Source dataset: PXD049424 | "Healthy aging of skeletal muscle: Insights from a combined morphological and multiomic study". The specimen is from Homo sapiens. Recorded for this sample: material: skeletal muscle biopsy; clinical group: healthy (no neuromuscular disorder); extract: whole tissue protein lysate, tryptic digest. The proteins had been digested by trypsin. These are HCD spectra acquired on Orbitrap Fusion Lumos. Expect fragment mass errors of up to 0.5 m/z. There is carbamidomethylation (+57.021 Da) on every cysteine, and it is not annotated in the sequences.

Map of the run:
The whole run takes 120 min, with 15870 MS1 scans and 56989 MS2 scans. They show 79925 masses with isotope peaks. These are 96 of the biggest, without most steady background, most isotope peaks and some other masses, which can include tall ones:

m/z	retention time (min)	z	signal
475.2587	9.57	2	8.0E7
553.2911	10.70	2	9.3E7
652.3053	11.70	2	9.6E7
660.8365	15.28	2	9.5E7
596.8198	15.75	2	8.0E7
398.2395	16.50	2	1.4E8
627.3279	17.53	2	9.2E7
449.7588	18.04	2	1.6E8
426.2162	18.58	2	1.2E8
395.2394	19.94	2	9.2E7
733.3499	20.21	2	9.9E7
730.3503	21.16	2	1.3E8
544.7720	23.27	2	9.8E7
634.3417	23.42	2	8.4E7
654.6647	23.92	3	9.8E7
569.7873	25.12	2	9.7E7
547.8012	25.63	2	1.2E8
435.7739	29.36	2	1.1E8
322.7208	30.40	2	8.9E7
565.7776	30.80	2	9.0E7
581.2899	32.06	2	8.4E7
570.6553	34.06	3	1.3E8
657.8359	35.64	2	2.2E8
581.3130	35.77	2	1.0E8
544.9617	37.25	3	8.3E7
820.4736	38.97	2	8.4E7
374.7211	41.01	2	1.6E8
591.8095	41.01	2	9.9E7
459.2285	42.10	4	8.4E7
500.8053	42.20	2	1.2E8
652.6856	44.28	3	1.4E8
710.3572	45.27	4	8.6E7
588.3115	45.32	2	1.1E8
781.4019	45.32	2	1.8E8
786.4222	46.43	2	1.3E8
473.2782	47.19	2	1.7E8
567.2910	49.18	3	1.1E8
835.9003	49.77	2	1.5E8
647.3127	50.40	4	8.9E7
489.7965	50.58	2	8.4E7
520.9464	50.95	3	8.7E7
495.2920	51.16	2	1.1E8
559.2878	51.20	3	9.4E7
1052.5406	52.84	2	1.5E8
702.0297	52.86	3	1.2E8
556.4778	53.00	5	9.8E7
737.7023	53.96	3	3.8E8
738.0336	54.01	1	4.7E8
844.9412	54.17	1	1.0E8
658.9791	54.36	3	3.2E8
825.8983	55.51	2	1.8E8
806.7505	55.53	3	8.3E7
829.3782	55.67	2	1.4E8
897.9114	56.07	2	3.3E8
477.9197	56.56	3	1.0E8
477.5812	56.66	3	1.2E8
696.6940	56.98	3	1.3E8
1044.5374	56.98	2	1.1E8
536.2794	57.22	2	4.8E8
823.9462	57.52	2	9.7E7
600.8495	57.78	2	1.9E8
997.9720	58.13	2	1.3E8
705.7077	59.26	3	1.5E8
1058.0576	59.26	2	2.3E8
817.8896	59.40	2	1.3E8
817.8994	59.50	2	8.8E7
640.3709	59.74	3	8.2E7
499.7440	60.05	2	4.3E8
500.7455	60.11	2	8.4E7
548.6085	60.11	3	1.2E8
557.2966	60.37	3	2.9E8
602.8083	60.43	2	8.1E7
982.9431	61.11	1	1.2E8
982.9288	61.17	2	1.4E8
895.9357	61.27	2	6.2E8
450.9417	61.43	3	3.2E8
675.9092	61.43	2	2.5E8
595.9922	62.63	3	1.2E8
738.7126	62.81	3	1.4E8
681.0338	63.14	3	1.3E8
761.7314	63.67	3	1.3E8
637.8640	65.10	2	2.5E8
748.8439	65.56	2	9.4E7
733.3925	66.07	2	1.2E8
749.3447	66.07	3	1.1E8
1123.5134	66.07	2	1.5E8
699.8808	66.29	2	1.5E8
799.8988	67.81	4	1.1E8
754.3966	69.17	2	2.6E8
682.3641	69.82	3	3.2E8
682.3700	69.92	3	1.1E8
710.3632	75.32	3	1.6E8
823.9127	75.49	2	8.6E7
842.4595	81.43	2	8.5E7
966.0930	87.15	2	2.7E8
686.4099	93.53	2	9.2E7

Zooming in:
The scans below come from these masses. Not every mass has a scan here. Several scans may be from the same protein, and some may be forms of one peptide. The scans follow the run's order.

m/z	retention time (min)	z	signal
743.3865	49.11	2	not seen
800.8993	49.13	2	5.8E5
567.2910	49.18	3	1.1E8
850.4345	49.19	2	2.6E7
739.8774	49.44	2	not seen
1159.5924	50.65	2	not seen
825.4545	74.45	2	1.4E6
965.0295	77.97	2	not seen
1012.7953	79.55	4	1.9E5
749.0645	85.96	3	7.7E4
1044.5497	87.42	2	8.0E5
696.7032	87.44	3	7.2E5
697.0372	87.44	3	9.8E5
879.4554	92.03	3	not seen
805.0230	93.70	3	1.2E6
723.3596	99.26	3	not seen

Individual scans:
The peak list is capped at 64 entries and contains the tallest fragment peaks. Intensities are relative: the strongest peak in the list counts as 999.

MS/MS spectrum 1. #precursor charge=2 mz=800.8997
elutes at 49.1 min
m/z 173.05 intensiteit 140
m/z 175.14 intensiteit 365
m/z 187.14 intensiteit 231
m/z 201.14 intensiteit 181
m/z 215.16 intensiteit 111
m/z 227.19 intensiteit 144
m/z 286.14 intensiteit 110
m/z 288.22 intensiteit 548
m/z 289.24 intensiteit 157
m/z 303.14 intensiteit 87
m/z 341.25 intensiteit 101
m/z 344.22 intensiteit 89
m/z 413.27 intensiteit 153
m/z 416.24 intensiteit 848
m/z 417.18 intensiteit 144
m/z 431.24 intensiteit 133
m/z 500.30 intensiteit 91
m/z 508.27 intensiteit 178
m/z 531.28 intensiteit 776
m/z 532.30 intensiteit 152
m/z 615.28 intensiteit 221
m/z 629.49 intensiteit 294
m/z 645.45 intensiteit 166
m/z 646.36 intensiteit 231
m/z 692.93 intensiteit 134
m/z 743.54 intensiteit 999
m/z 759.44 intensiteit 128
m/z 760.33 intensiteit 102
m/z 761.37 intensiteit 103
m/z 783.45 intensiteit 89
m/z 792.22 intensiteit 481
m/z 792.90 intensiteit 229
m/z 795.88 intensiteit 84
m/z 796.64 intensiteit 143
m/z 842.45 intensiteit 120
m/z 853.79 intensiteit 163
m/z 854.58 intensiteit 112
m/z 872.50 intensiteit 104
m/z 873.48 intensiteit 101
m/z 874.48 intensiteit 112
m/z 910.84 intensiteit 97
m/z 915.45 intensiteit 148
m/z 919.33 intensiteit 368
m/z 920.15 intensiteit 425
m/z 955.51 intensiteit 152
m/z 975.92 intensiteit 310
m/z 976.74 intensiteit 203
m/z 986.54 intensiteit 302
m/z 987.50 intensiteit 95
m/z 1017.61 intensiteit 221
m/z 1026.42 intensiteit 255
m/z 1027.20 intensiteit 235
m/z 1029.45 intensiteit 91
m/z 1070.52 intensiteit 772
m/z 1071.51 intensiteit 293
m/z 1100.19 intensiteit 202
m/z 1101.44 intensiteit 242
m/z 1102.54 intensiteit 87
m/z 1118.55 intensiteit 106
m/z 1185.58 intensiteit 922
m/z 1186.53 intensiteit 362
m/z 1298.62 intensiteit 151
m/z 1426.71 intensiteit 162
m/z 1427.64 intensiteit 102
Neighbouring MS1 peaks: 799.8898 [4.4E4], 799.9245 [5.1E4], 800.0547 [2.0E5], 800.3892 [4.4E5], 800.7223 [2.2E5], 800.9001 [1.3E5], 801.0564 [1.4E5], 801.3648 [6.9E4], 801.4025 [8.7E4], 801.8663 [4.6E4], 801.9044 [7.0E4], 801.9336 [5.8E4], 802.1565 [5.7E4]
Call: DVERDNLLDDLQR 99%
Peak annotations:
- y1, 175.14
- a2, 187.14
- b2, 215.16
- y2-NH3, 286.14
- y2, 303.14
- b3, 344.22
- y3, 416.24
- y3 isotope, 417.18
- b4, 500.30
- y4, 531.28
- y4 isotope, 532.30
- b5, 615.28
- y10++, 629.49
- y5, 646.36
- y12++, 743.54
- y6, 759.44
- precursor-H2O++, 792.22
- b7, 842.45
- y7, 872.50
- b8, 955.51
- y8, 986.54
- y8 isotope, 987.50
- b9, 1070.52
- b9 isotope, 1071.51
- y9, 1101.44
- y9 isotope, 1102.54
- b10, 1185.58
- b10 isotope, 1186.53
- b11, 1298.62
- b12, 1426.71
- b12 isotope, 1427.64

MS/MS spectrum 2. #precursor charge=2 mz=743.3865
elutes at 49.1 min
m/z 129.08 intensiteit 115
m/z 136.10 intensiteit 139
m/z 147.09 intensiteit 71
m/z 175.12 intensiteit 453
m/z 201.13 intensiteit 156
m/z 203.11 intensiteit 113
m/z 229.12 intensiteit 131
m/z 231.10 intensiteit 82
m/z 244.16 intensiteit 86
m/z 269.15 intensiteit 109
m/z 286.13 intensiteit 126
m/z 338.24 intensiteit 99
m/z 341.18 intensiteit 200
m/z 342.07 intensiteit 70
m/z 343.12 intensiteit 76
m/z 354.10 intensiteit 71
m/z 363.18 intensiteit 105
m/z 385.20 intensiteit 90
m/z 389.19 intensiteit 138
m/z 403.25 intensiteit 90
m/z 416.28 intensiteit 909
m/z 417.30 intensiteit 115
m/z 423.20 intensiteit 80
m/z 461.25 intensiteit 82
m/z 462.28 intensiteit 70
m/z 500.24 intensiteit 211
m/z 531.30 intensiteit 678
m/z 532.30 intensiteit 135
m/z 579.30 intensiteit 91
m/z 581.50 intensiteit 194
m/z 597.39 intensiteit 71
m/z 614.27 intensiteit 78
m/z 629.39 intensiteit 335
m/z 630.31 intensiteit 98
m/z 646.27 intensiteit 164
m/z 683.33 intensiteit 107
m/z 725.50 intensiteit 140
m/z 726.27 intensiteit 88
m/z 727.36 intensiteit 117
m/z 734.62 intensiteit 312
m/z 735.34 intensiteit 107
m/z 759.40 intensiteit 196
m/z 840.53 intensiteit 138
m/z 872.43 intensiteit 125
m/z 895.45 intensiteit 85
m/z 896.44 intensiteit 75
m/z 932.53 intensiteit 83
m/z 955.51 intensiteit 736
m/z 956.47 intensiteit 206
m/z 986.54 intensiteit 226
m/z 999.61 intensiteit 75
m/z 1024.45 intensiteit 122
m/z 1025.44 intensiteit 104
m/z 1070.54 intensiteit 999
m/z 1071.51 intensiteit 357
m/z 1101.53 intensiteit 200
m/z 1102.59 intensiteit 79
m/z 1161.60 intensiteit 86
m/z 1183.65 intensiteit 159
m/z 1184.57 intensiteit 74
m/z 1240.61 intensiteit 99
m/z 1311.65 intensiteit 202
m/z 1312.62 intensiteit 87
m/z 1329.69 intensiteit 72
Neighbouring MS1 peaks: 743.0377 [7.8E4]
Relative to scan 1, this peptide measures about 115.03 Da lighter. Recurring here: that scan's y3, y4, y5, y6, y7, y8, y9 and y10++. Moved by the same mass: that scan's b3 to 229.12 (b2 here), b4 to 385.20 (b3 here), b5 to 500.24 (b4 here), b7 to 727.36 (b6 here), b8 to 840.53 (b7 here).
Call: VERDNLLDDLQR 99%
Peak annotations:
- y1, 175.12
- a2, 201.13
- b2, 229.12
- y2-NH3, 286.13
- b3, 385.20
- y3, 416.28
- y3 isotope, 417.30
- b4, 500.24
- y4, 531.30
- y4 isotope, 532.30
- b5-NH3, 597.39
- b5, 614.27
- y10++, 629.39
- y5, 646.27
- b6, 727.36
- precursor-H2O++, 734.62
- y6, 759.40
- b7, 840.53
- y7, 872.43
- b8, 955.51
- b8 isotope, 956.47
- y8, 986.54
- b9, 1070.54
- b9 isotope, 1071.51
- y9, 1101.53
- y9 isotope, 1102.59
- b10, 1183.65
- b10 isotope, 1184.57
- y10-NH3, 1240.61
- b11, 1311.65
- b11 isotope, 1312.62

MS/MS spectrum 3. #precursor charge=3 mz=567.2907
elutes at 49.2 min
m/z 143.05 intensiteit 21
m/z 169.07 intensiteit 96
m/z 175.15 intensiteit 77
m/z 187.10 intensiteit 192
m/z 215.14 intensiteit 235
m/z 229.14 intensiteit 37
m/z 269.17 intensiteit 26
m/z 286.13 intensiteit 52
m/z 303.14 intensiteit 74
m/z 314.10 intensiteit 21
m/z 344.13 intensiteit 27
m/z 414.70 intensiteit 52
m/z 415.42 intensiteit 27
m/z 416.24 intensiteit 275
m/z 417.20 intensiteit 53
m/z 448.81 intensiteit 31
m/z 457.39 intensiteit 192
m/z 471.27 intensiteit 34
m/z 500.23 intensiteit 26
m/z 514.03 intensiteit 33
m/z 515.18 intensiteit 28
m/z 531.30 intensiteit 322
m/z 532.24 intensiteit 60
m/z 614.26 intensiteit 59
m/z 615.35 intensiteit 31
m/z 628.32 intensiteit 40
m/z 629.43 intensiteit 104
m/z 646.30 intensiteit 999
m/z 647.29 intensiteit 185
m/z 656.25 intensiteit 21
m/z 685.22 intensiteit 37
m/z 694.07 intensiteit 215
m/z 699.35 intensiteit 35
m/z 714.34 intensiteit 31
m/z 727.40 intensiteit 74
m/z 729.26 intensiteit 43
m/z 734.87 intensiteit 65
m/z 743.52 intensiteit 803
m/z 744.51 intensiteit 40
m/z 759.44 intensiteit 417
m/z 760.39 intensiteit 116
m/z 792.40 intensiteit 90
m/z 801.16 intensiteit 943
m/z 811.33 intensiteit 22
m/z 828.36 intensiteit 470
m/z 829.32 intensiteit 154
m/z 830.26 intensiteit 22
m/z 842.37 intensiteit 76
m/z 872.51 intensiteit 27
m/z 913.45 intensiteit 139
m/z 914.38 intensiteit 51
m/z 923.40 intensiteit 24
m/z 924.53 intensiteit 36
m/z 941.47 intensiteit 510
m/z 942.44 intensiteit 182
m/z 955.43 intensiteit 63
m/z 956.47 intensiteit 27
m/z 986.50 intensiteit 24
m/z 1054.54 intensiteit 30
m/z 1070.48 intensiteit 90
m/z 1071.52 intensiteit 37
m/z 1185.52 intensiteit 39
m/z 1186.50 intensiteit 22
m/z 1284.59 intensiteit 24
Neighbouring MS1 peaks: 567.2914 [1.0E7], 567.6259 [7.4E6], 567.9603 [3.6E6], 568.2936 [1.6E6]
Relative to scan 1, the neutral mass is about 99.07 Da heavier. The peaks in common include scan 1's y3, y4, y5, y6, y7, y8, y10++ and y12++. Shifted by that mass: that scan's b2 to 314.10 (b3 here), b5 to 714.34 (b6 here), b7 to 941.47 (b8 here), b8 to 1054.54 (b9 here), b10 to 1284.59 (b11 here).
Call: VDVERDNLLDDLQR 99%
Peak annotations:
- y1, 175.15
- a2, 187.10
- b2, 215.14
- y2, 303.14
- b3, 314.10
- b7++, 414.70
- y3, 416.24
- y3 isotope, 417.20
- b8++, 471.27
- y4, 531.30
- y4 isotope, 532.24
- y5-H2O, 628.32
- y10++, 629.43
- y5, 646.30
- y5 isotope, 647.29
- y11++, 694.07
- b12++, 699.35
- b6, 714.34
- y12++, 743.52
- y6, 759.44
- y6 isotope, 760.39
- y13++, 801.16
- b7-NH3, 811.33
- b7, 828.36
- b7 isotope, 829.32
- y7, 872.51
- a8, 913.45
- b8, 941.47
- b8 isotope, 942.44
- y8, 986.50
- b9, 1054.54
- b11, 1284.59

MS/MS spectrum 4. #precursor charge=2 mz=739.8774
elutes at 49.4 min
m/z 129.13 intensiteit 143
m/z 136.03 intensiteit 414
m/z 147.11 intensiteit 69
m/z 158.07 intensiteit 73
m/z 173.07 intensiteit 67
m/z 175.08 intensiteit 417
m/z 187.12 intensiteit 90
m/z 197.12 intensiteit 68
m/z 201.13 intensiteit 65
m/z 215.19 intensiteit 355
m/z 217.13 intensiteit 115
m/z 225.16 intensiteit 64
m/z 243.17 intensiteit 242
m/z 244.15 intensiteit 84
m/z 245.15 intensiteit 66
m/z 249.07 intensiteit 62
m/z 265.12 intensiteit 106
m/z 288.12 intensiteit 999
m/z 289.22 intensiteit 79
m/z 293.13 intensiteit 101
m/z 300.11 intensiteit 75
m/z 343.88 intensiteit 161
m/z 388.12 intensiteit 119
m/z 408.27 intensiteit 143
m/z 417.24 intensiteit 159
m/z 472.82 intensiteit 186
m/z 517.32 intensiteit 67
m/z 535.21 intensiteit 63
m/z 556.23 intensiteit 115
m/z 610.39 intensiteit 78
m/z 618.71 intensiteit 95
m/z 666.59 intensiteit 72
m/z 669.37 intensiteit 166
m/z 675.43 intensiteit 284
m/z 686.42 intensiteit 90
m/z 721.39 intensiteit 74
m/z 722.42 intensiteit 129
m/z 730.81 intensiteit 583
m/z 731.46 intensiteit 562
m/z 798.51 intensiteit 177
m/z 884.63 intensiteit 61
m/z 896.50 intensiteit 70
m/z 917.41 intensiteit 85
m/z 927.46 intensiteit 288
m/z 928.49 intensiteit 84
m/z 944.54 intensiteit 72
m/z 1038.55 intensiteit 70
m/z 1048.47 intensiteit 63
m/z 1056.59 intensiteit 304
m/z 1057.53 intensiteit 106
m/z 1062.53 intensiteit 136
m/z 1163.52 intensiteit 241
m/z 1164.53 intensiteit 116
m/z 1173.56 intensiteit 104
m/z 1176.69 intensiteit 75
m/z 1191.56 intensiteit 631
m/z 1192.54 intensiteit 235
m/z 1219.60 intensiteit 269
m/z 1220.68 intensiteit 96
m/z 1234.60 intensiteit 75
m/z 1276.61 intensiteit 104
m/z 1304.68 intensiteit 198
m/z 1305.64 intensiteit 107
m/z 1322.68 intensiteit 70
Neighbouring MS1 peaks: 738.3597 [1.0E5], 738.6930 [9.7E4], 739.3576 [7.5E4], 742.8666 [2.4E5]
Call: ELYEEELRELR 99%
Peak annotations:
- imm Y, 136.03
- y1-NH3, 158.07
- y1, 175.08
- a2, 215.19
- b2-H2O, 225.16
- b2, 243.17
- y2, 288.12
- y5++, 343.88
- b3-H2O, 388.12
- y6++, 408.27
- y3, 417.24
- y7++, 472.82
- b4-H2O, 517.32
- b4, 535.21
- y4-NH3, 556.23
- y5-NH3, 669.37
- y10++, 675.43
- y5, 686.42
- precursor-H2O++, 730.81
- y6-NH3, 798.51
- y7-NH3, 927.46
- y7-NH3 isotope, 928.49
- y7, 944.54
- b8, 1062.53
- a9, 1163.52
- b9-H2O, 1173.56
- b9, 1191.56
- b9 isotope, 1192.54
- y9-NH3, 1219.60
- y9-NH3 isotope, 1220.68
- a10, 1276.61
- b10, 1304.68
- b10 isotope, 1305.64

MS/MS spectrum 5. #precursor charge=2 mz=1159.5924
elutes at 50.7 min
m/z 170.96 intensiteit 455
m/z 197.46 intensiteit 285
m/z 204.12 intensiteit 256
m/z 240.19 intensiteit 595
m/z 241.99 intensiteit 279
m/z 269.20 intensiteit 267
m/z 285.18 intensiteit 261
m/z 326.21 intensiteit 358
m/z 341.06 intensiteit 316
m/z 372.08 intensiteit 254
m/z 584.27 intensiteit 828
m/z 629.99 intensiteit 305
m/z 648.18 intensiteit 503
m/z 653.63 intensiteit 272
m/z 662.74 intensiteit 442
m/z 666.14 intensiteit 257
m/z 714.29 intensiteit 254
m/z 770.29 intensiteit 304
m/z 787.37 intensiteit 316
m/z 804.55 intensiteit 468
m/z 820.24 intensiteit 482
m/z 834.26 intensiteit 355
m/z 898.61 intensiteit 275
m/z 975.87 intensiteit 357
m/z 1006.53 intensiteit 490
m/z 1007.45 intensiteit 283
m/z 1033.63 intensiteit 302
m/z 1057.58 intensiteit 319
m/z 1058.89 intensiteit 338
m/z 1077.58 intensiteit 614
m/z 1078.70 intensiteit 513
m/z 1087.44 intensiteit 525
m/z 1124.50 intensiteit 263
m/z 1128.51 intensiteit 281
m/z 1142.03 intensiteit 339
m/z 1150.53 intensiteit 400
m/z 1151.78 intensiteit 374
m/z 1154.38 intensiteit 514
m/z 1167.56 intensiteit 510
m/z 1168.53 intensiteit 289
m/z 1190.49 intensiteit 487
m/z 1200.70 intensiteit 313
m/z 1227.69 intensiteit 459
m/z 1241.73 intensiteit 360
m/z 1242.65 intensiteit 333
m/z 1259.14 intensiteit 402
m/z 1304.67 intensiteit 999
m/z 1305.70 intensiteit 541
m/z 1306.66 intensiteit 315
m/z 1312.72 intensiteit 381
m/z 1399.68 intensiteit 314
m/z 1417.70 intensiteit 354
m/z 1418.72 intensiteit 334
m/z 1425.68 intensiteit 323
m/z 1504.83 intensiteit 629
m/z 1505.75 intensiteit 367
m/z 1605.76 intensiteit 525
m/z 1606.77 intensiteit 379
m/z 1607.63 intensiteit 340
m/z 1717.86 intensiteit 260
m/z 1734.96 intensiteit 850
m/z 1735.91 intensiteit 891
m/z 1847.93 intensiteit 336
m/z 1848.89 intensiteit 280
Call: VNEKIETSINLAWTAGSNNTR 99%
Peak annotations:
- b3-NH3, 326.21
- y3-H2O, 372.08
- b5, 584.27
- y6, 648.18
- y8, 820.24
- y9, 1006.53
- y9 isotope, 1007.45
- y10, 1077.58
- y10 isotope, 1078.70
- b10, 1128.51
- precursor-H2O++, 1150.53
- y11, 1190.49
- b11, 1241.73
- b11 isotope, 1242.65
- y12, 1304.67
- y12 isotope, 1305.70
- b12, 1312.72
- y13, 1417.70
- y13 isotope, 1418.72
- y14, 1504.83
- y14 isotope, 1505.75
- y15, 1605.76
- y15 isotope, 1606.77
- y16-NH3, 1717.86
- y16, 1734.96
- y16 isotope, 1735.91
- y17, 1847.93
- y17 isotope, 1848.89

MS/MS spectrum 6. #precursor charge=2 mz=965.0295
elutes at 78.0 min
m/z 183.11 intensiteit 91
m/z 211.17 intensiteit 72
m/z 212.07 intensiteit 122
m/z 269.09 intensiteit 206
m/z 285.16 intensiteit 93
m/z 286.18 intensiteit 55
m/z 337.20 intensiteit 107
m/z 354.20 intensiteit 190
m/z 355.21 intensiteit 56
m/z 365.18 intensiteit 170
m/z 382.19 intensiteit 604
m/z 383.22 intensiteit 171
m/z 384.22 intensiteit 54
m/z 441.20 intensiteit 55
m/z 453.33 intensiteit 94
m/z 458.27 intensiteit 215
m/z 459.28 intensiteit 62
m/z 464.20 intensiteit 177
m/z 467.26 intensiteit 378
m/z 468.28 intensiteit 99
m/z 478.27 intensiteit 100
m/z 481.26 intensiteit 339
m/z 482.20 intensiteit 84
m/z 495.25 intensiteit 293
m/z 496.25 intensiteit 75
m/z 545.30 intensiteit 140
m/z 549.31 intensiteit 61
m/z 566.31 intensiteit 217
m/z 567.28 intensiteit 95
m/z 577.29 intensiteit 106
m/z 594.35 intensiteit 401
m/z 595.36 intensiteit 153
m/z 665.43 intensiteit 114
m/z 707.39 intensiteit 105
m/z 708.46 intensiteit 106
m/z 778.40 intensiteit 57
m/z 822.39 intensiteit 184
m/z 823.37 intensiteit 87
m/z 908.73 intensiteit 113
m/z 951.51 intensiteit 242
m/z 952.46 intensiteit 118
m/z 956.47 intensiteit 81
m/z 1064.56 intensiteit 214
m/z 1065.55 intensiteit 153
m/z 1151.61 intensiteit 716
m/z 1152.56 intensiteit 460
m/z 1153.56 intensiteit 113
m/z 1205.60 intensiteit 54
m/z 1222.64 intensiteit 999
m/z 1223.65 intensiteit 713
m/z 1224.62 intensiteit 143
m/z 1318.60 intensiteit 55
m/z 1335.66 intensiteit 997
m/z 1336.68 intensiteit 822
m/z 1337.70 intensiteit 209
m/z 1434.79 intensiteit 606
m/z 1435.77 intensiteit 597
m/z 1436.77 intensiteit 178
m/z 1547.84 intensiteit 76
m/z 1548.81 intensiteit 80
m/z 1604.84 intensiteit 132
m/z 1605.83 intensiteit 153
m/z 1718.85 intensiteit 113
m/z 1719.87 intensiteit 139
Call: LPNGLVIASLENYSPVSR 99%
Peak annotations:
- a2, 183.11
- b2, 211.17
- a4, 354.20
- b4-NH3, 365.18
- b4, 382.19
- b4 isotope, 383.22
- y4-NH3, 441.20
- y4, 458.27
- y4 isotope, 459.28
- a5, 467.26
- b5-NH3, 478.27
- b5, 495.25
- b5 isotope, 496.25
- y5, 545.30
- a6, 566.31
- b6-NH3, 577.29
- b6, 594.35
- b6 isotope, 595.36
- b7, 707.39
- y6, 708.46
- b8, 778.40
- y7, 822.39
- y7 isotope, 823.37
- y17++, 908.73
- y8, 951.51
- y8 isotope, 952.46
- y9, 1064.56
- y9 isotope, 1065.55
- y10, 1151.61
- y10 isotope, 1152.56
- y11-NH3, 1205.60
- y11, 1222.64
- y11 isotope, 1223.65
- y12-NH3, 1318.60
- y12, 1335.66
- y12 isotope, 1336.68
- y13, 1434.79
- y13 isotope, 1435.77
- y14, 1547.84
- y14 isotope, 1548.81
- y15, 1604.84
- y15 isotope, 1605.83
- y16, 1718.85
- y16 isotope, 1719.87

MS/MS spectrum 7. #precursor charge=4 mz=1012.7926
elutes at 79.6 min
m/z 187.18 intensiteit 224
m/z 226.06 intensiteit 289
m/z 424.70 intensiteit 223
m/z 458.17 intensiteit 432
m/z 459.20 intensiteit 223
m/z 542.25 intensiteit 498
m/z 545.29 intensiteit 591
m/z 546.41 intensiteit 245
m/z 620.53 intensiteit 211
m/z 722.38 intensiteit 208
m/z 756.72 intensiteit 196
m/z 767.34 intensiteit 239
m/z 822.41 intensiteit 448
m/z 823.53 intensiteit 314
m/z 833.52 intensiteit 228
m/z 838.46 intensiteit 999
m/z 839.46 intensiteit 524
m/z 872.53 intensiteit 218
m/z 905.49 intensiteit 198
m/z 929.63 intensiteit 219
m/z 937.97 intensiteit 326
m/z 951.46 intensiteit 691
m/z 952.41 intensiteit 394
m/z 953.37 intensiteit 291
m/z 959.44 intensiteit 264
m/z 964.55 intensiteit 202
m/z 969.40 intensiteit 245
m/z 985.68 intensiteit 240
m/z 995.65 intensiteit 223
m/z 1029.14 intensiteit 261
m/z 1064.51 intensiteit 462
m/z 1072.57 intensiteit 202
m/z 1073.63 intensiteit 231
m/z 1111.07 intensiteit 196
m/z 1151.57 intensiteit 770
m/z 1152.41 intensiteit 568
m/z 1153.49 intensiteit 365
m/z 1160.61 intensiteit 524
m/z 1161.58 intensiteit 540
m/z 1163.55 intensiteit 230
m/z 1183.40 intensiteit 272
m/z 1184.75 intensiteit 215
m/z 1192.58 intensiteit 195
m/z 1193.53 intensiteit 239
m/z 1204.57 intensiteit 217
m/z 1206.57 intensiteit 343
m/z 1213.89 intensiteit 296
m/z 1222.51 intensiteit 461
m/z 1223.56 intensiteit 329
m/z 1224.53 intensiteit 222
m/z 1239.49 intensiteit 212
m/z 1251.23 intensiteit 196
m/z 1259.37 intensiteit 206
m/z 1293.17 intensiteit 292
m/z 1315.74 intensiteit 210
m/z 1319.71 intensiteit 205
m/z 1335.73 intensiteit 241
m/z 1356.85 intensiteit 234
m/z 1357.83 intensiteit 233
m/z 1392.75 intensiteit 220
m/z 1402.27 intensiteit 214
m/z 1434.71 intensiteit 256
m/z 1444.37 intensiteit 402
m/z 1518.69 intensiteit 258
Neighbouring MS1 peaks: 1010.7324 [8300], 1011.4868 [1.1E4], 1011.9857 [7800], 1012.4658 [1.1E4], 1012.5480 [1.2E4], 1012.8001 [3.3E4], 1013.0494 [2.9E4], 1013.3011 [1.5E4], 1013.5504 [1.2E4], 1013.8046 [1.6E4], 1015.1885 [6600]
Call: VKATAAPAGAPPQPQDLEFTKLPNGLVIASLENYSPVSR with an M+1 precursor 35%; else VKATAAPAGAPPQ[Deamidated]PQDLEFTKLPNGLVIASLENYSPVSR 20%; else VKATAAPAGAPPQPQDLEFTKLPN[Deamidated]GLVIASLENYSPVSR 20%; else VKATAAPAGAPPQPQ[Deamidated]DLEFTKLPNGLVIASLENYSPVSR 10%; else another sequence or form 15%
Peak annotations under the best match:
- y4, 458.17
- b6, 542.25
- y5, 545.29
- y5 isotope, 546.41
- b9, 767.34
- y7, 822.41
- b10, 838.46
- b10 isotope, 839.46
- y8, 951.46
- y8 isotope, 952.41
- y19++, 1029.14
- y9, 1064.51
- y10, 1151.57
- y10 isotope, 1152.41
- b13, 1160.61
- y11-H2O, 1204.57
- y11, 1222.51
- y11 isotope, 1223.56
- y12, 1335.73
- b27++, 1356.85
- y13, 1434.71
- y26++, 1444.37

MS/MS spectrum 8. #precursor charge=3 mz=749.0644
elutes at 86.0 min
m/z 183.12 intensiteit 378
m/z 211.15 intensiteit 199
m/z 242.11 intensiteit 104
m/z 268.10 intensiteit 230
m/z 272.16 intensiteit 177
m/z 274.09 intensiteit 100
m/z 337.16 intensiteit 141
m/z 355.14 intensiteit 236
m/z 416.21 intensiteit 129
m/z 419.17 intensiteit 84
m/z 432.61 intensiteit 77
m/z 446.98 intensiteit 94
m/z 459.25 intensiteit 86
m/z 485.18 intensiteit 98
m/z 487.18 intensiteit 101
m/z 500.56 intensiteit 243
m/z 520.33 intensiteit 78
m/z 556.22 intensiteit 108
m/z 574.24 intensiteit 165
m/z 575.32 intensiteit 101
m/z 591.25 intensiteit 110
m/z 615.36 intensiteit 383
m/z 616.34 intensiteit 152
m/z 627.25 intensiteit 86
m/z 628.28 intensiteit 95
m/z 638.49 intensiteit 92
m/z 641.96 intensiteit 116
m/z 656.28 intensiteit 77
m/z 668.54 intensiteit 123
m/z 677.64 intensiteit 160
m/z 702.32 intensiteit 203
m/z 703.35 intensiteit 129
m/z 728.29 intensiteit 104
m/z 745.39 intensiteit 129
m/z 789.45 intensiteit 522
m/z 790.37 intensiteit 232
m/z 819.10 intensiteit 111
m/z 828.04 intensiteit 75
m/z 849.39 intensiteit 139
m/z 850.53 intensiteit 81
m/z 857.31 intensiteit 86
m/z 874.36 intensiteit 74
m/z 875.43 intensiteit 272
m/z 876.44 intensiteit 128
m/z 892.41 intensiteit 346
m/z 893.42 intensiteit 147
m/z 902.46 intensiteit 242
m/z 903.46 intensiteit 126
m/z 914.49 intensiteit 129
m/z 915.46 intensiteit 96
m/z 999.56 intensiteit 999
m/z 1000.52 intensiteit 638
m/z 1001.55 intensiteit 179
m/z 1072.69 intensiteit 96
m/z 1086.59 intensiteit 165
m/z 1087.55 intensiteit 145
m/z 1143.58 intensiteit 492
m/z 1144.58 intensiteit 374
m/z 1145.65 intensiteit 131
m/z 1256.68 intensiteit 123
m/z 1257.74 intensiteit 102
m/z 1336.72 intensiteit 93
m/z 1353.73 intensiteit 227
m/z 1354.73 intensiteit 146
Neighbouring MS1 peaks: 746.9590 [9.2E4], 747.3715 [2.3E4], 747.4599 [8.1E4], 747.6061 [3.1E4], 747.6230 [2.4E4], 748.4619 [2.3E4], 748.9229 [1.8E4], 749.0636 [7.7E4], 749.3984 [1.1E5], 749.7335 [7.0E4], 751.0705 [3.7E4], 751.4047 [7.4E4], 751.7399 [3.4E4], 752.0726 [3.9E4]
Call: R[Deamidated]TFGGAPGFPLGSPLSSPVFPR 90%
Peak annotations:
- b2-NH3, 242.11
- y2, 272.16
- y3, 419.17
- b9++, 446.98
- b5, 520.33
- b6-NH3, 574.24
- b6, 591.25
- y5, 615.36
- y5 isotope, 616.34
- y13-H2O++, 668.54
- y13++, 677.64
- y6, 702.32
- b8-NH3, 728.29
- b8, 745.39
- y7, 789.45
- y7 isotope, 790.37
- y16-H2O++, 819.10
- y16++, 828.04
- b9-H2O, 874.36
- b9-NH3, 875.43
- b9-NH3 isotope, 876.44
- b9, 892.41
- b9 isotope, 893.42
- y8, 902.46
- y8 isotope, 903.46
- y9, 999.56
- y9 isotope, 1000.52
- y10, 1086.59
- y11, 1143.58
- y11 isotope, 1144.58
- y12, 1256.68
- y12 isotope, 1257.74
- y13-NH3, 1336.72
- y13, 1353.73
- y13 isotope, 1354.73

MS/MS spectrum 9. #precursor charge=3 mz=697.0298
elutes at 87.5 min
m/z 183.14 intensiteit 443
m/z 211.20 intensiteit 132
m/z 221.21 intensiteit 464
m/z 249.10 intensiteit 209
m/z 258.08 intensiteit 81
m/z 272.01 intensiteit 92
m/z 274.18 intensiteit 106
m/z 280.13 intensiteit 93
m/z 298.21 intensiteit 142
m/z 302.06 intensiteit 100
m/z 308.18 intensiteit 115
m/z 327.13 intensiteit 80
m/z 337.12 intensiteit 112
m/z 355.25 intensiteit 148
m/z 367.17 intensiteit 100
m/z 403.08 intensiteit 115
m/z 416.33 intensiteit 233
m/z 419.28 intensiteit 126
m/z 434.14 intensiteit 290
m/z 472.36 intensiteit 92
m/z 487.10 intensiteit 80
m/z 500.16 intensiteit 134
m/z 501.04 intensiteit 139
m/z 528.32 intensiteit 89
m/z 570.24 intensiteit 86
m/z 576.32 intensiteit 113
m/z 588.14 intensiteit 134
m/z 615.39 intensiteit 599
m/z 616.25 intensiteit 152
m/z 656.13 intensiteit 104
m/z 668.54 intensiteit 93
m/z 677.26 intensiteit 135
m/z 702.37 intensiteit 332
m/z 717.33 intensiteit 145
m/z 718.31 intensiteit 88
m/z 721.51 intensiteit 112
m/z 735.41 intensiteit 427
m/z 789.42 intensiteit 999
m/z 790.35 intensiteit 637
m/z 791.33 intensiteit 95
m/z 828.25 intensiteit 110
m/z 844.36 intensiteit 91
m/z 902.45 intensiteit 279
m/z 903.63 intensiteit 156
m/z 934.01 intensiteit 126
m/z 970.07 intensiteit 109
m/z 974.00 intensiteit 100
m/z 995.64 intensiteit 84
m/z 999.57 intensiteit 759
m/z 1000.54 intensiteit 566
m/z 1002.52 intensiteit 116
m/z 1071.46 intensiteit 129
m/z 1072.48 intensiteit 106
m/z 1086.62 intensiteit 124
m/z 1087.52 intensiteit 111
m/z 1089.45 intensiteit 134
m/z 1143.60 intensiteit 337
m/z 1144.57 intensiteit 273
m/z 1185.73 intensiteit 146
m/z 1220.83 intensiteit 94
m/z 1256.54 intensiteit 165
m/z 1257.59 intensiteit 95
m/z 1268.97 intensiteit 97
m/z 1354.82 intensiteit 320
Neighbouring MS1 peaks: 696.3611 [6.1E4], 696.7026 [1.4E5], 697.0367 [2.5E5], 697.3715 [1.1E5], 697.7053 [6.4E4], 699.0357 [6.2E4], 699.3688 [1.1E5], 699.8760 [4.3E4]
Call: TFGGAPGFPLGSPLSSPVFPR with an M+1 precursor 70%; else another sequence or form 30%
Peak annotations:
- a2, 221.21
- b2, 249.10
- y2, 272.01
- y5++, 308.18
- y3, 419.28
- b5, 434.14
- b7-H2O, 570.24
- b7, 588.14
- y5, 615.39
- y5 isotope, 616.25
- y13-H2O++, 668.54
- y13++, 677.26
- y6, 702.37
- b8-H2O, 717.33
- b8-H2O isotope, 718.31
- b8, 735.41
- y7, 789.42
- y7 isotope, 790.35
- y16++, 828.25
- y8, 902.45
- y8 isotope, 903.63
- y9, 999.57
- y9 isotope, 1000.54
- b11, 1002.52
- y10, 1086.62
- b12, 1089.45
- y11, 1143.60
- y11 isotope, 1144.57
- y12, 1256.54
- y12 isotope, 1257.59

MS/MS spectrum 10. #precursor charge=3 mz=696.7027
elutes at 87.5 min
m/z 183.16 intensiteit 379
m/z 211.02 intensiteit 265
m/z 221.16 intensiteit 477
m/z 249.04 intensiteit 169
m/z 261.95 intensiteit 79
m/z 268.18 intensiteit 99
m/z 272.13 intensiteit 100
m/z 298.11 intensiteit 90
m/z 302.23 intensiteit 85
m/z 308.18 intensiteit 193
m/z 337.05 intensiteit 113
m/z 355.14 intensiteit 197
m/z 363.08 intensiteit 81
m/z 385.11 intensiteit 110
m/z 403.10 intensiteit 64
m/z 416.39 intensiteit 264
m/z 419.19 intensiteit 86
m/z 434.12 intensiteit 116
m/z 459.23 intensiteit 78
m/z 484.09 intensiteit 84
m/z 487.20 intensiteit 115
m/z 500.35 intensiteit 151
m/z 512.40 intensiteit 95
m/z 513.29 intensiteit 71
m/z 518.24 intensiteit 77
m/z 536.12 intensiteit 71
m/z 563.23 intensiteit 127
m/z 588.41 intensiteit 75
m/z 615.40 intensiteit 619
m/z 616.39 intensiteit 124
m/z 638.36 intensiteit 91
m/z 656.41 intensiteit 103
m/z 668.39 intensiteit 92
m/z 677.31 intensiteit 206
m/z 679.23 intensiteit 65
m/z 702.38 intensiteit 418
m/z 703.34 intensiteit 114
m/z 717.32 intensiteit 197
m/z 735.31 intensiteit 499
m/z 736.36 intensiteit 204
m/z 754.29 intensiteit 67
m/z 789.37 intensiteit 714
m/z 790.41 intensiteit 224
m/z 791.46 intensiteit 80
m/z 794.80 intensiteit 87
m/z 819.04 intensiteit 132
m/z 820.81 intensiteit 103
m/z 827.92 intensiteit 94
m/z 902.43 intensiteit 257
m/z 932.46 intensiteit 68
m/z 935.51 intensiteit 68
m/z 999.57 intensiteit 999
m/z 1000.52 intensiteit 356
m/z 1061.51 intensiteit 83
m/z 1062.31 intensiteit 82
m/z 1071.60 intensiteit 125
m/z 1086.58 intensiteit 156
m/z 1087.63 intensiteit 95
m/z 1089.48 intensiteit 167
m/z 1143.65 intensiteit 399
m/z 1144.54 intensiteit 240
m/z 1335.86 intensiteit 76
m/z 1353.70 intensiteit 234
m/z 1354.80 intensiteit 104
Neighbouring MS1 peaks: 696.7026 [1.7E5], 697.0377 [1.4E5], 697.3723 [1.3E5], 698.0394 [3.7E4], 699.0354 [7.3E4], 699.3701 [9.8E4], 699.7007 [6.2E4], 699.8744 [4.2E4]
Compared with scan 8, the neutral mass is about 157.09 Da lighter. The peaks in common include that scan's y7, y8, y9, y10, y11, y13, y13++ and y16++. Shifted by that mass: scan 8's b5 to 363.08 (b4 here), b6 to 434.12 (b5 here), b8 to 588.41 (b7 here), b9 to 735.31 (b8 here).
Call: TFGGAPGFPLGSPLSSPVFPR 99%
Peak annotations:
- a2, 221.16
- b2, 249.04
- y2, 272.13
- y5++, 308.18
- b4, 363.08
- y3, 419.19
- b5, 434.12
- y9++ or y4-H2O, 500.35
- y4, 518.24
- b12-H2O++, 536.12
- y11-H2O++, 563.23
- b7, 588.41
- y5, 615.40
- y5 isotope, 616.39
- y13-H2O++, 668.39
- y13++, 677.31
- y6, 702.38
- y6 isotope, 703.34
- b8-H2O, 717.32
- b8, 735.31
- b8 isotope, 736.36
- y7, 789.37
- y7 isotope, 790.41
- y16-H2O++, 819.04
- y16++, 827.92
- y8, 902.43
- y9, 999.57
- y9 isotope, 1000.52
- y10, 1086.58
- y10 isotope, 1087.63
- b12, 1089.48
- y11, 1143.65
- y11 isotope, 1144.54
- y13, 1353.70
- y13 isotope, 1354.80

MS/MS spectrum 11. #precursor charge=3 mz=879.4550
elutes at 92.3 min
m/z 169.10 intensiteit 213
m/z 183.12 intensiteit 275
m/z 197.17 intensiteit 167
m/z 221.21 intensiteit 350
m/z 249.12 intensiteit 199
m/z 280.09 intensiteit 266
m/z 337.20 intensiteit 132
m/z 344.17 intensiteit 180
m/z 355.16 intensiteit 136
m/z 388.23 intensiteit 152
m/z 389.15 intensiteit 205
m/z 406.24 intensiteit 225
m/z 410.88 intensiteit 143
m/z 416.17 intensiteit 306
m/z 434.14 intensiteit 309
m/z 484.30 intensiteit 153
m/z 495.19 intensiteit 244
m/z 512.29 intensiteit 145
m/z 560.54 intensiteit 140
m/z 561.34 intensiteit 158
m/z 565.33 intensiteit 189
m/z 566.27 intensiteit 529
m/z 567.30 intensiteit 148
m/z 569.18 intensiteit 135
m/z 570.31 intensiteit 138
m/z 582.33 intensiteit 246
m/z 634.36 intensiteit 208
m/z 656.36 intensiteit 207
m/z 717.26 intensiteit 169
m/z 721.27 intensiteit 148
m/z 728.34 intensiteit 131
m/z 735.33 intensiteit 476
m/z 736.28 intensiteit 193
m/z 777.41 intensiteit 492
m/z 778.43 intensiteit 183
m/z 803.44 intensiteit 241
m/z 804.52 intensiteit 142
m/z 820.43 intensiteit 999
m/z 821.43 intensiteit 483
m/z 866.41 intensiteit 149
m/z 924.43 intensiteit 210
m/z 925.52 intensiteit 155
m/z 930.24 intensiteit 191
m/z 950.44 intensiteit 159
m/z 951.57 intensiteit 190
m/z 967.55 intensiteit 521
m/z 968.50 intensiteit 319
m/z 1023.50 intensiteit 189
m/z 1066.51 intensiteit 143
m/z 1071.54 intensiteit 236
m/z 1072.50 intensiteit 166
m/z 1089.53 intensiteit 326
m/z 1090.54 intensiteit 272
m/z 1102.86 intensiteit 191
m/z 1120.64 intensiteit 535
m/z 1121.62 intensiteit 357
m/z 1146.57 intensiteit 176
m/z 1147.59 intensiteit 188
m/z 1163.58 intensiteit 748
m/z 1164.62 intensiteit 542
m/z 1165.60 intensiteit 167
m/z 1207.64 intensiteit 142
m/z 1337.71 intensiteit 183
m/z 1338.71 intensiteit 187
Call: TFGGAPGFPLGSPLSSPVFPR[Deamidated]AGFGSK 40%; else another sequence or form 60%
Peak annotations:
- a2, 221.21
- b2, 249.12
- y8++, 410.88
- b5-H2O, 416.17
- b5, 434.14
- y9++ or y14+++, 484.30
- y5, 495.19
- y6, 566.27
- y6 isotope, 567.30
- b7-H2O, 570.31
- y11++, 582.33
- b16-H2O++, 728.34
- b8, 735.33
- b8 isotope, 736.28
- y8, 820.43
- y8 isotope, 821.43
- y9-NH3, 950.44
- y19++, 951.57
- y9, 967.55
- y9 isotope, 968.50
- y10, 1066.51
- b22++ or b12-H2O, 1071.54
- b12, 1089.53
- b12 isotope, 1090.54
- y11-NH3, 1146.57
- y11, 1163.58
- y11 isotope, 1164.62
- y13, 1337.71
- y13 isotope, 1338.71

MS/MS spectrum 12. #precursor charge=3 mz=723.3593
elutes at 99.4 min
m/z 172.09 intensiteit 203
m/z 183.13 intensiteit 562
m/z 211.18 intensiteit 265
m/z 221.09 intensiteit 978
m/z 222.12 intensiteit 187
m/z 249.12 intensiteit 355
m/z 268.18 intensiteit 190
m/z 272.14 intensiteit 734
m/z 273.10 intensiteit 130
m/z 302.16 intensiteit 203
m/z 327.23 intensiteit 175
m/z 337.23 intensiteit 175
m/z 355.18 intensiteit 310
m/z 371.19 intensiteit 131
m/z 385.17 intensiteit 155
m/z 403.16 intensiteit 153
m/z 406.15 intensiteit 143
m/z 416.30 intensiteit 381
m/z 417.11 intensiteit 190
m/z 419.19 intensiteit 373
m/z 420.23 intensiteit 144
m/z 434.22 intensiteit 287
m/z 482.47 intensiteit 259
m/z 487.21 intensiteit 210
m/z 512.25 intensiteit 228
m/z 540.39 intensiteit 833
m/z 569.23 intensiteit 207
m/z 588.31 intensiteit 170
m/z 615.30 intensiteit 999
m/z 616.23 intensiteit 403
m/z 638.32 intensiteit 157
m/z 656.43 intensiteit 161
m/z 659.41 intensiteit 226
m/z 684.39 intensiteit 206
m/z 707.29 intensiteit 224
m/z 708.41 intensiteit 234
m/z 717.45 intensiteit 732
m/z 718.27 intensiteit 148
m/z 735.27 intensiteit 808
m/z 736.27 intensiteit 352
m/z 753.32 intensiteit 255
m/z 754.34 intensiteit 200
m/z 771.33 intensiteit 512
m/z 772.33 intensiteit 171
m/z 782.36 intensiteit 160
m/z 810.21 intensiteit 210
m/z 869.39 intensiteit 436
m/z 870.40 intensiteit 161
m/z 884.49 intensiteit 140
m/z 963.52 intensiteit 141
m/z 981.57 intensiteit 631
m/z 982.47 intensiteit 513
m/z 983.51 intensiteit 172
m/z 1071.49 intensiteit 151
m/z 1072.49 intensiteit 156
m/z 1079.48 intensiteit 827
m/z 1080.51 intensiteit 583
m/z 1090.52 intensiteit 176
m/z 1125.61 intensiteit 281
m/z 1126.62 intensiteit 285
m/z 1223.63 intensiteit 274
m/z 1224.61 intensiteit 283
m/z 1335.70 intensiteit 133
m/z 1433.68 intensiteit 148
Against scan 10, this peptide measures about 79.97 Da heavier. Shared peaks include scan 10's b2, b5, b7, b8, y2, y3 and y5. Moved by the same mass: scan 10's y6 to 782.36, y7 to 869.39, y8 to 982.47, y9 to 1079.48, y11 to 1223.63.
Call: TFGGAPGFPLGSPLSS[Phospho]PVFPR 98%
Peak annotations:
- a2, 221.09
- b2, 249.12
- y2, 272.14
- a5, 406.15
- y3, 419.19
- y3 isotope, 420.23
- b5, 434.22
- y9++, 540.39
- b7, 588.31
- y5, 615.30
- y5 isotope, 616.23
- y6-H3PO4, 684.39
- a8, 707.29
- y13-H2O++, 708.41
- b8, 735.27
- b8 isotope, 736.27
- y7-H3PO4, 771.33
- y7-H3PO4 isotope, 772.33
- y6, 782.36
- y7, 869.39
- y7 isotope, 870.40
- y8-H3PO4, 884.49
- y9-H3PO4, 981.57
- y8, 982.47
- y8 isotope, 983.51
- b12-H2O, 1071.49
- y9, 1079.48
- y9 isotope, 1080.51
- y11-H3PO4, 1125.61
- y11, 1223.63
- y13-H3PO4, 1335.70
- y13, 1433.68

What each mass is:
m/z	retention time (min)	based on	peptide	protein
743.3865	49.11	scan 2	VERDNLLDDLQR	DES
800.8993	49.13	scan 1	DVERDNLLDDLQR	DES
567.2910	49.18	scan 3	VDVERDNLLDDLQR	DES
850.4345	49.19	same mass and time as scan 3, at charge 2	VDVERDNLLDDLQR	DES
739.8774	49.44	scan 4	ELYEEELRELR	DES
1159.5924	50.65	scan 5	VNEKIETSINLAWTAGSNNTR	VDAC3
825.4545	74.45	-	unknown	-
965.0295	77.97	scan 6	LPNGLVIASLENYSPVSR	UQCRC2
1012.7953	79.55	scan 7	VKATAAPAGAPPQPQDLEFTKLPNGLVIASLENYSPVSR with an M+1 precursor (modification uncertain)	UQCRC2
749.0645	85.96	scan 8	R[Deamidated]TFGGAPGFPLGSPLSSPVFPR	DES
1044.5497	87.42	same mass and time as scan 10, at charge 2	TFGGAPGFPLGSPLSSPVFPR	DES
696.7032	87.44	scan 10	TFGGAPGFPLGSPLSSPVFPR	DES
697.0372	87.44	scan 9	TFGGAPGFPLGSPLSSPVFPR with an M+1 precursor (uncertain)	DES, if the peptide is right
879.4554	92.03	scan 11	TFGGAPGFPLGSPLSSPVFPR[Deamidated]AGFGSK (only a guess)	DES, if the peptide is right
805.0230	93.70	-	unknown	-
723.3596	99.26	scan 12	TFGGAPGFPLGSPLSS[Phospho]PVFPR	DES

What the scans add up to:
- Scans 1, 2, 3, 4, 8, 10 and 12: 6 peptides of Desmin (DES, P17661). These scans cover residues 16-37, 153-163 and 176-189 of its 470 residues. Scans 9 and 11 may belong here too.
- Scans 6 and 7: 2 peptides of Cytochrome b-c1 complex subunit 2, mitochondrial (UQCRC2, P22695). These scans cover residues 22-60 of its 453 residues.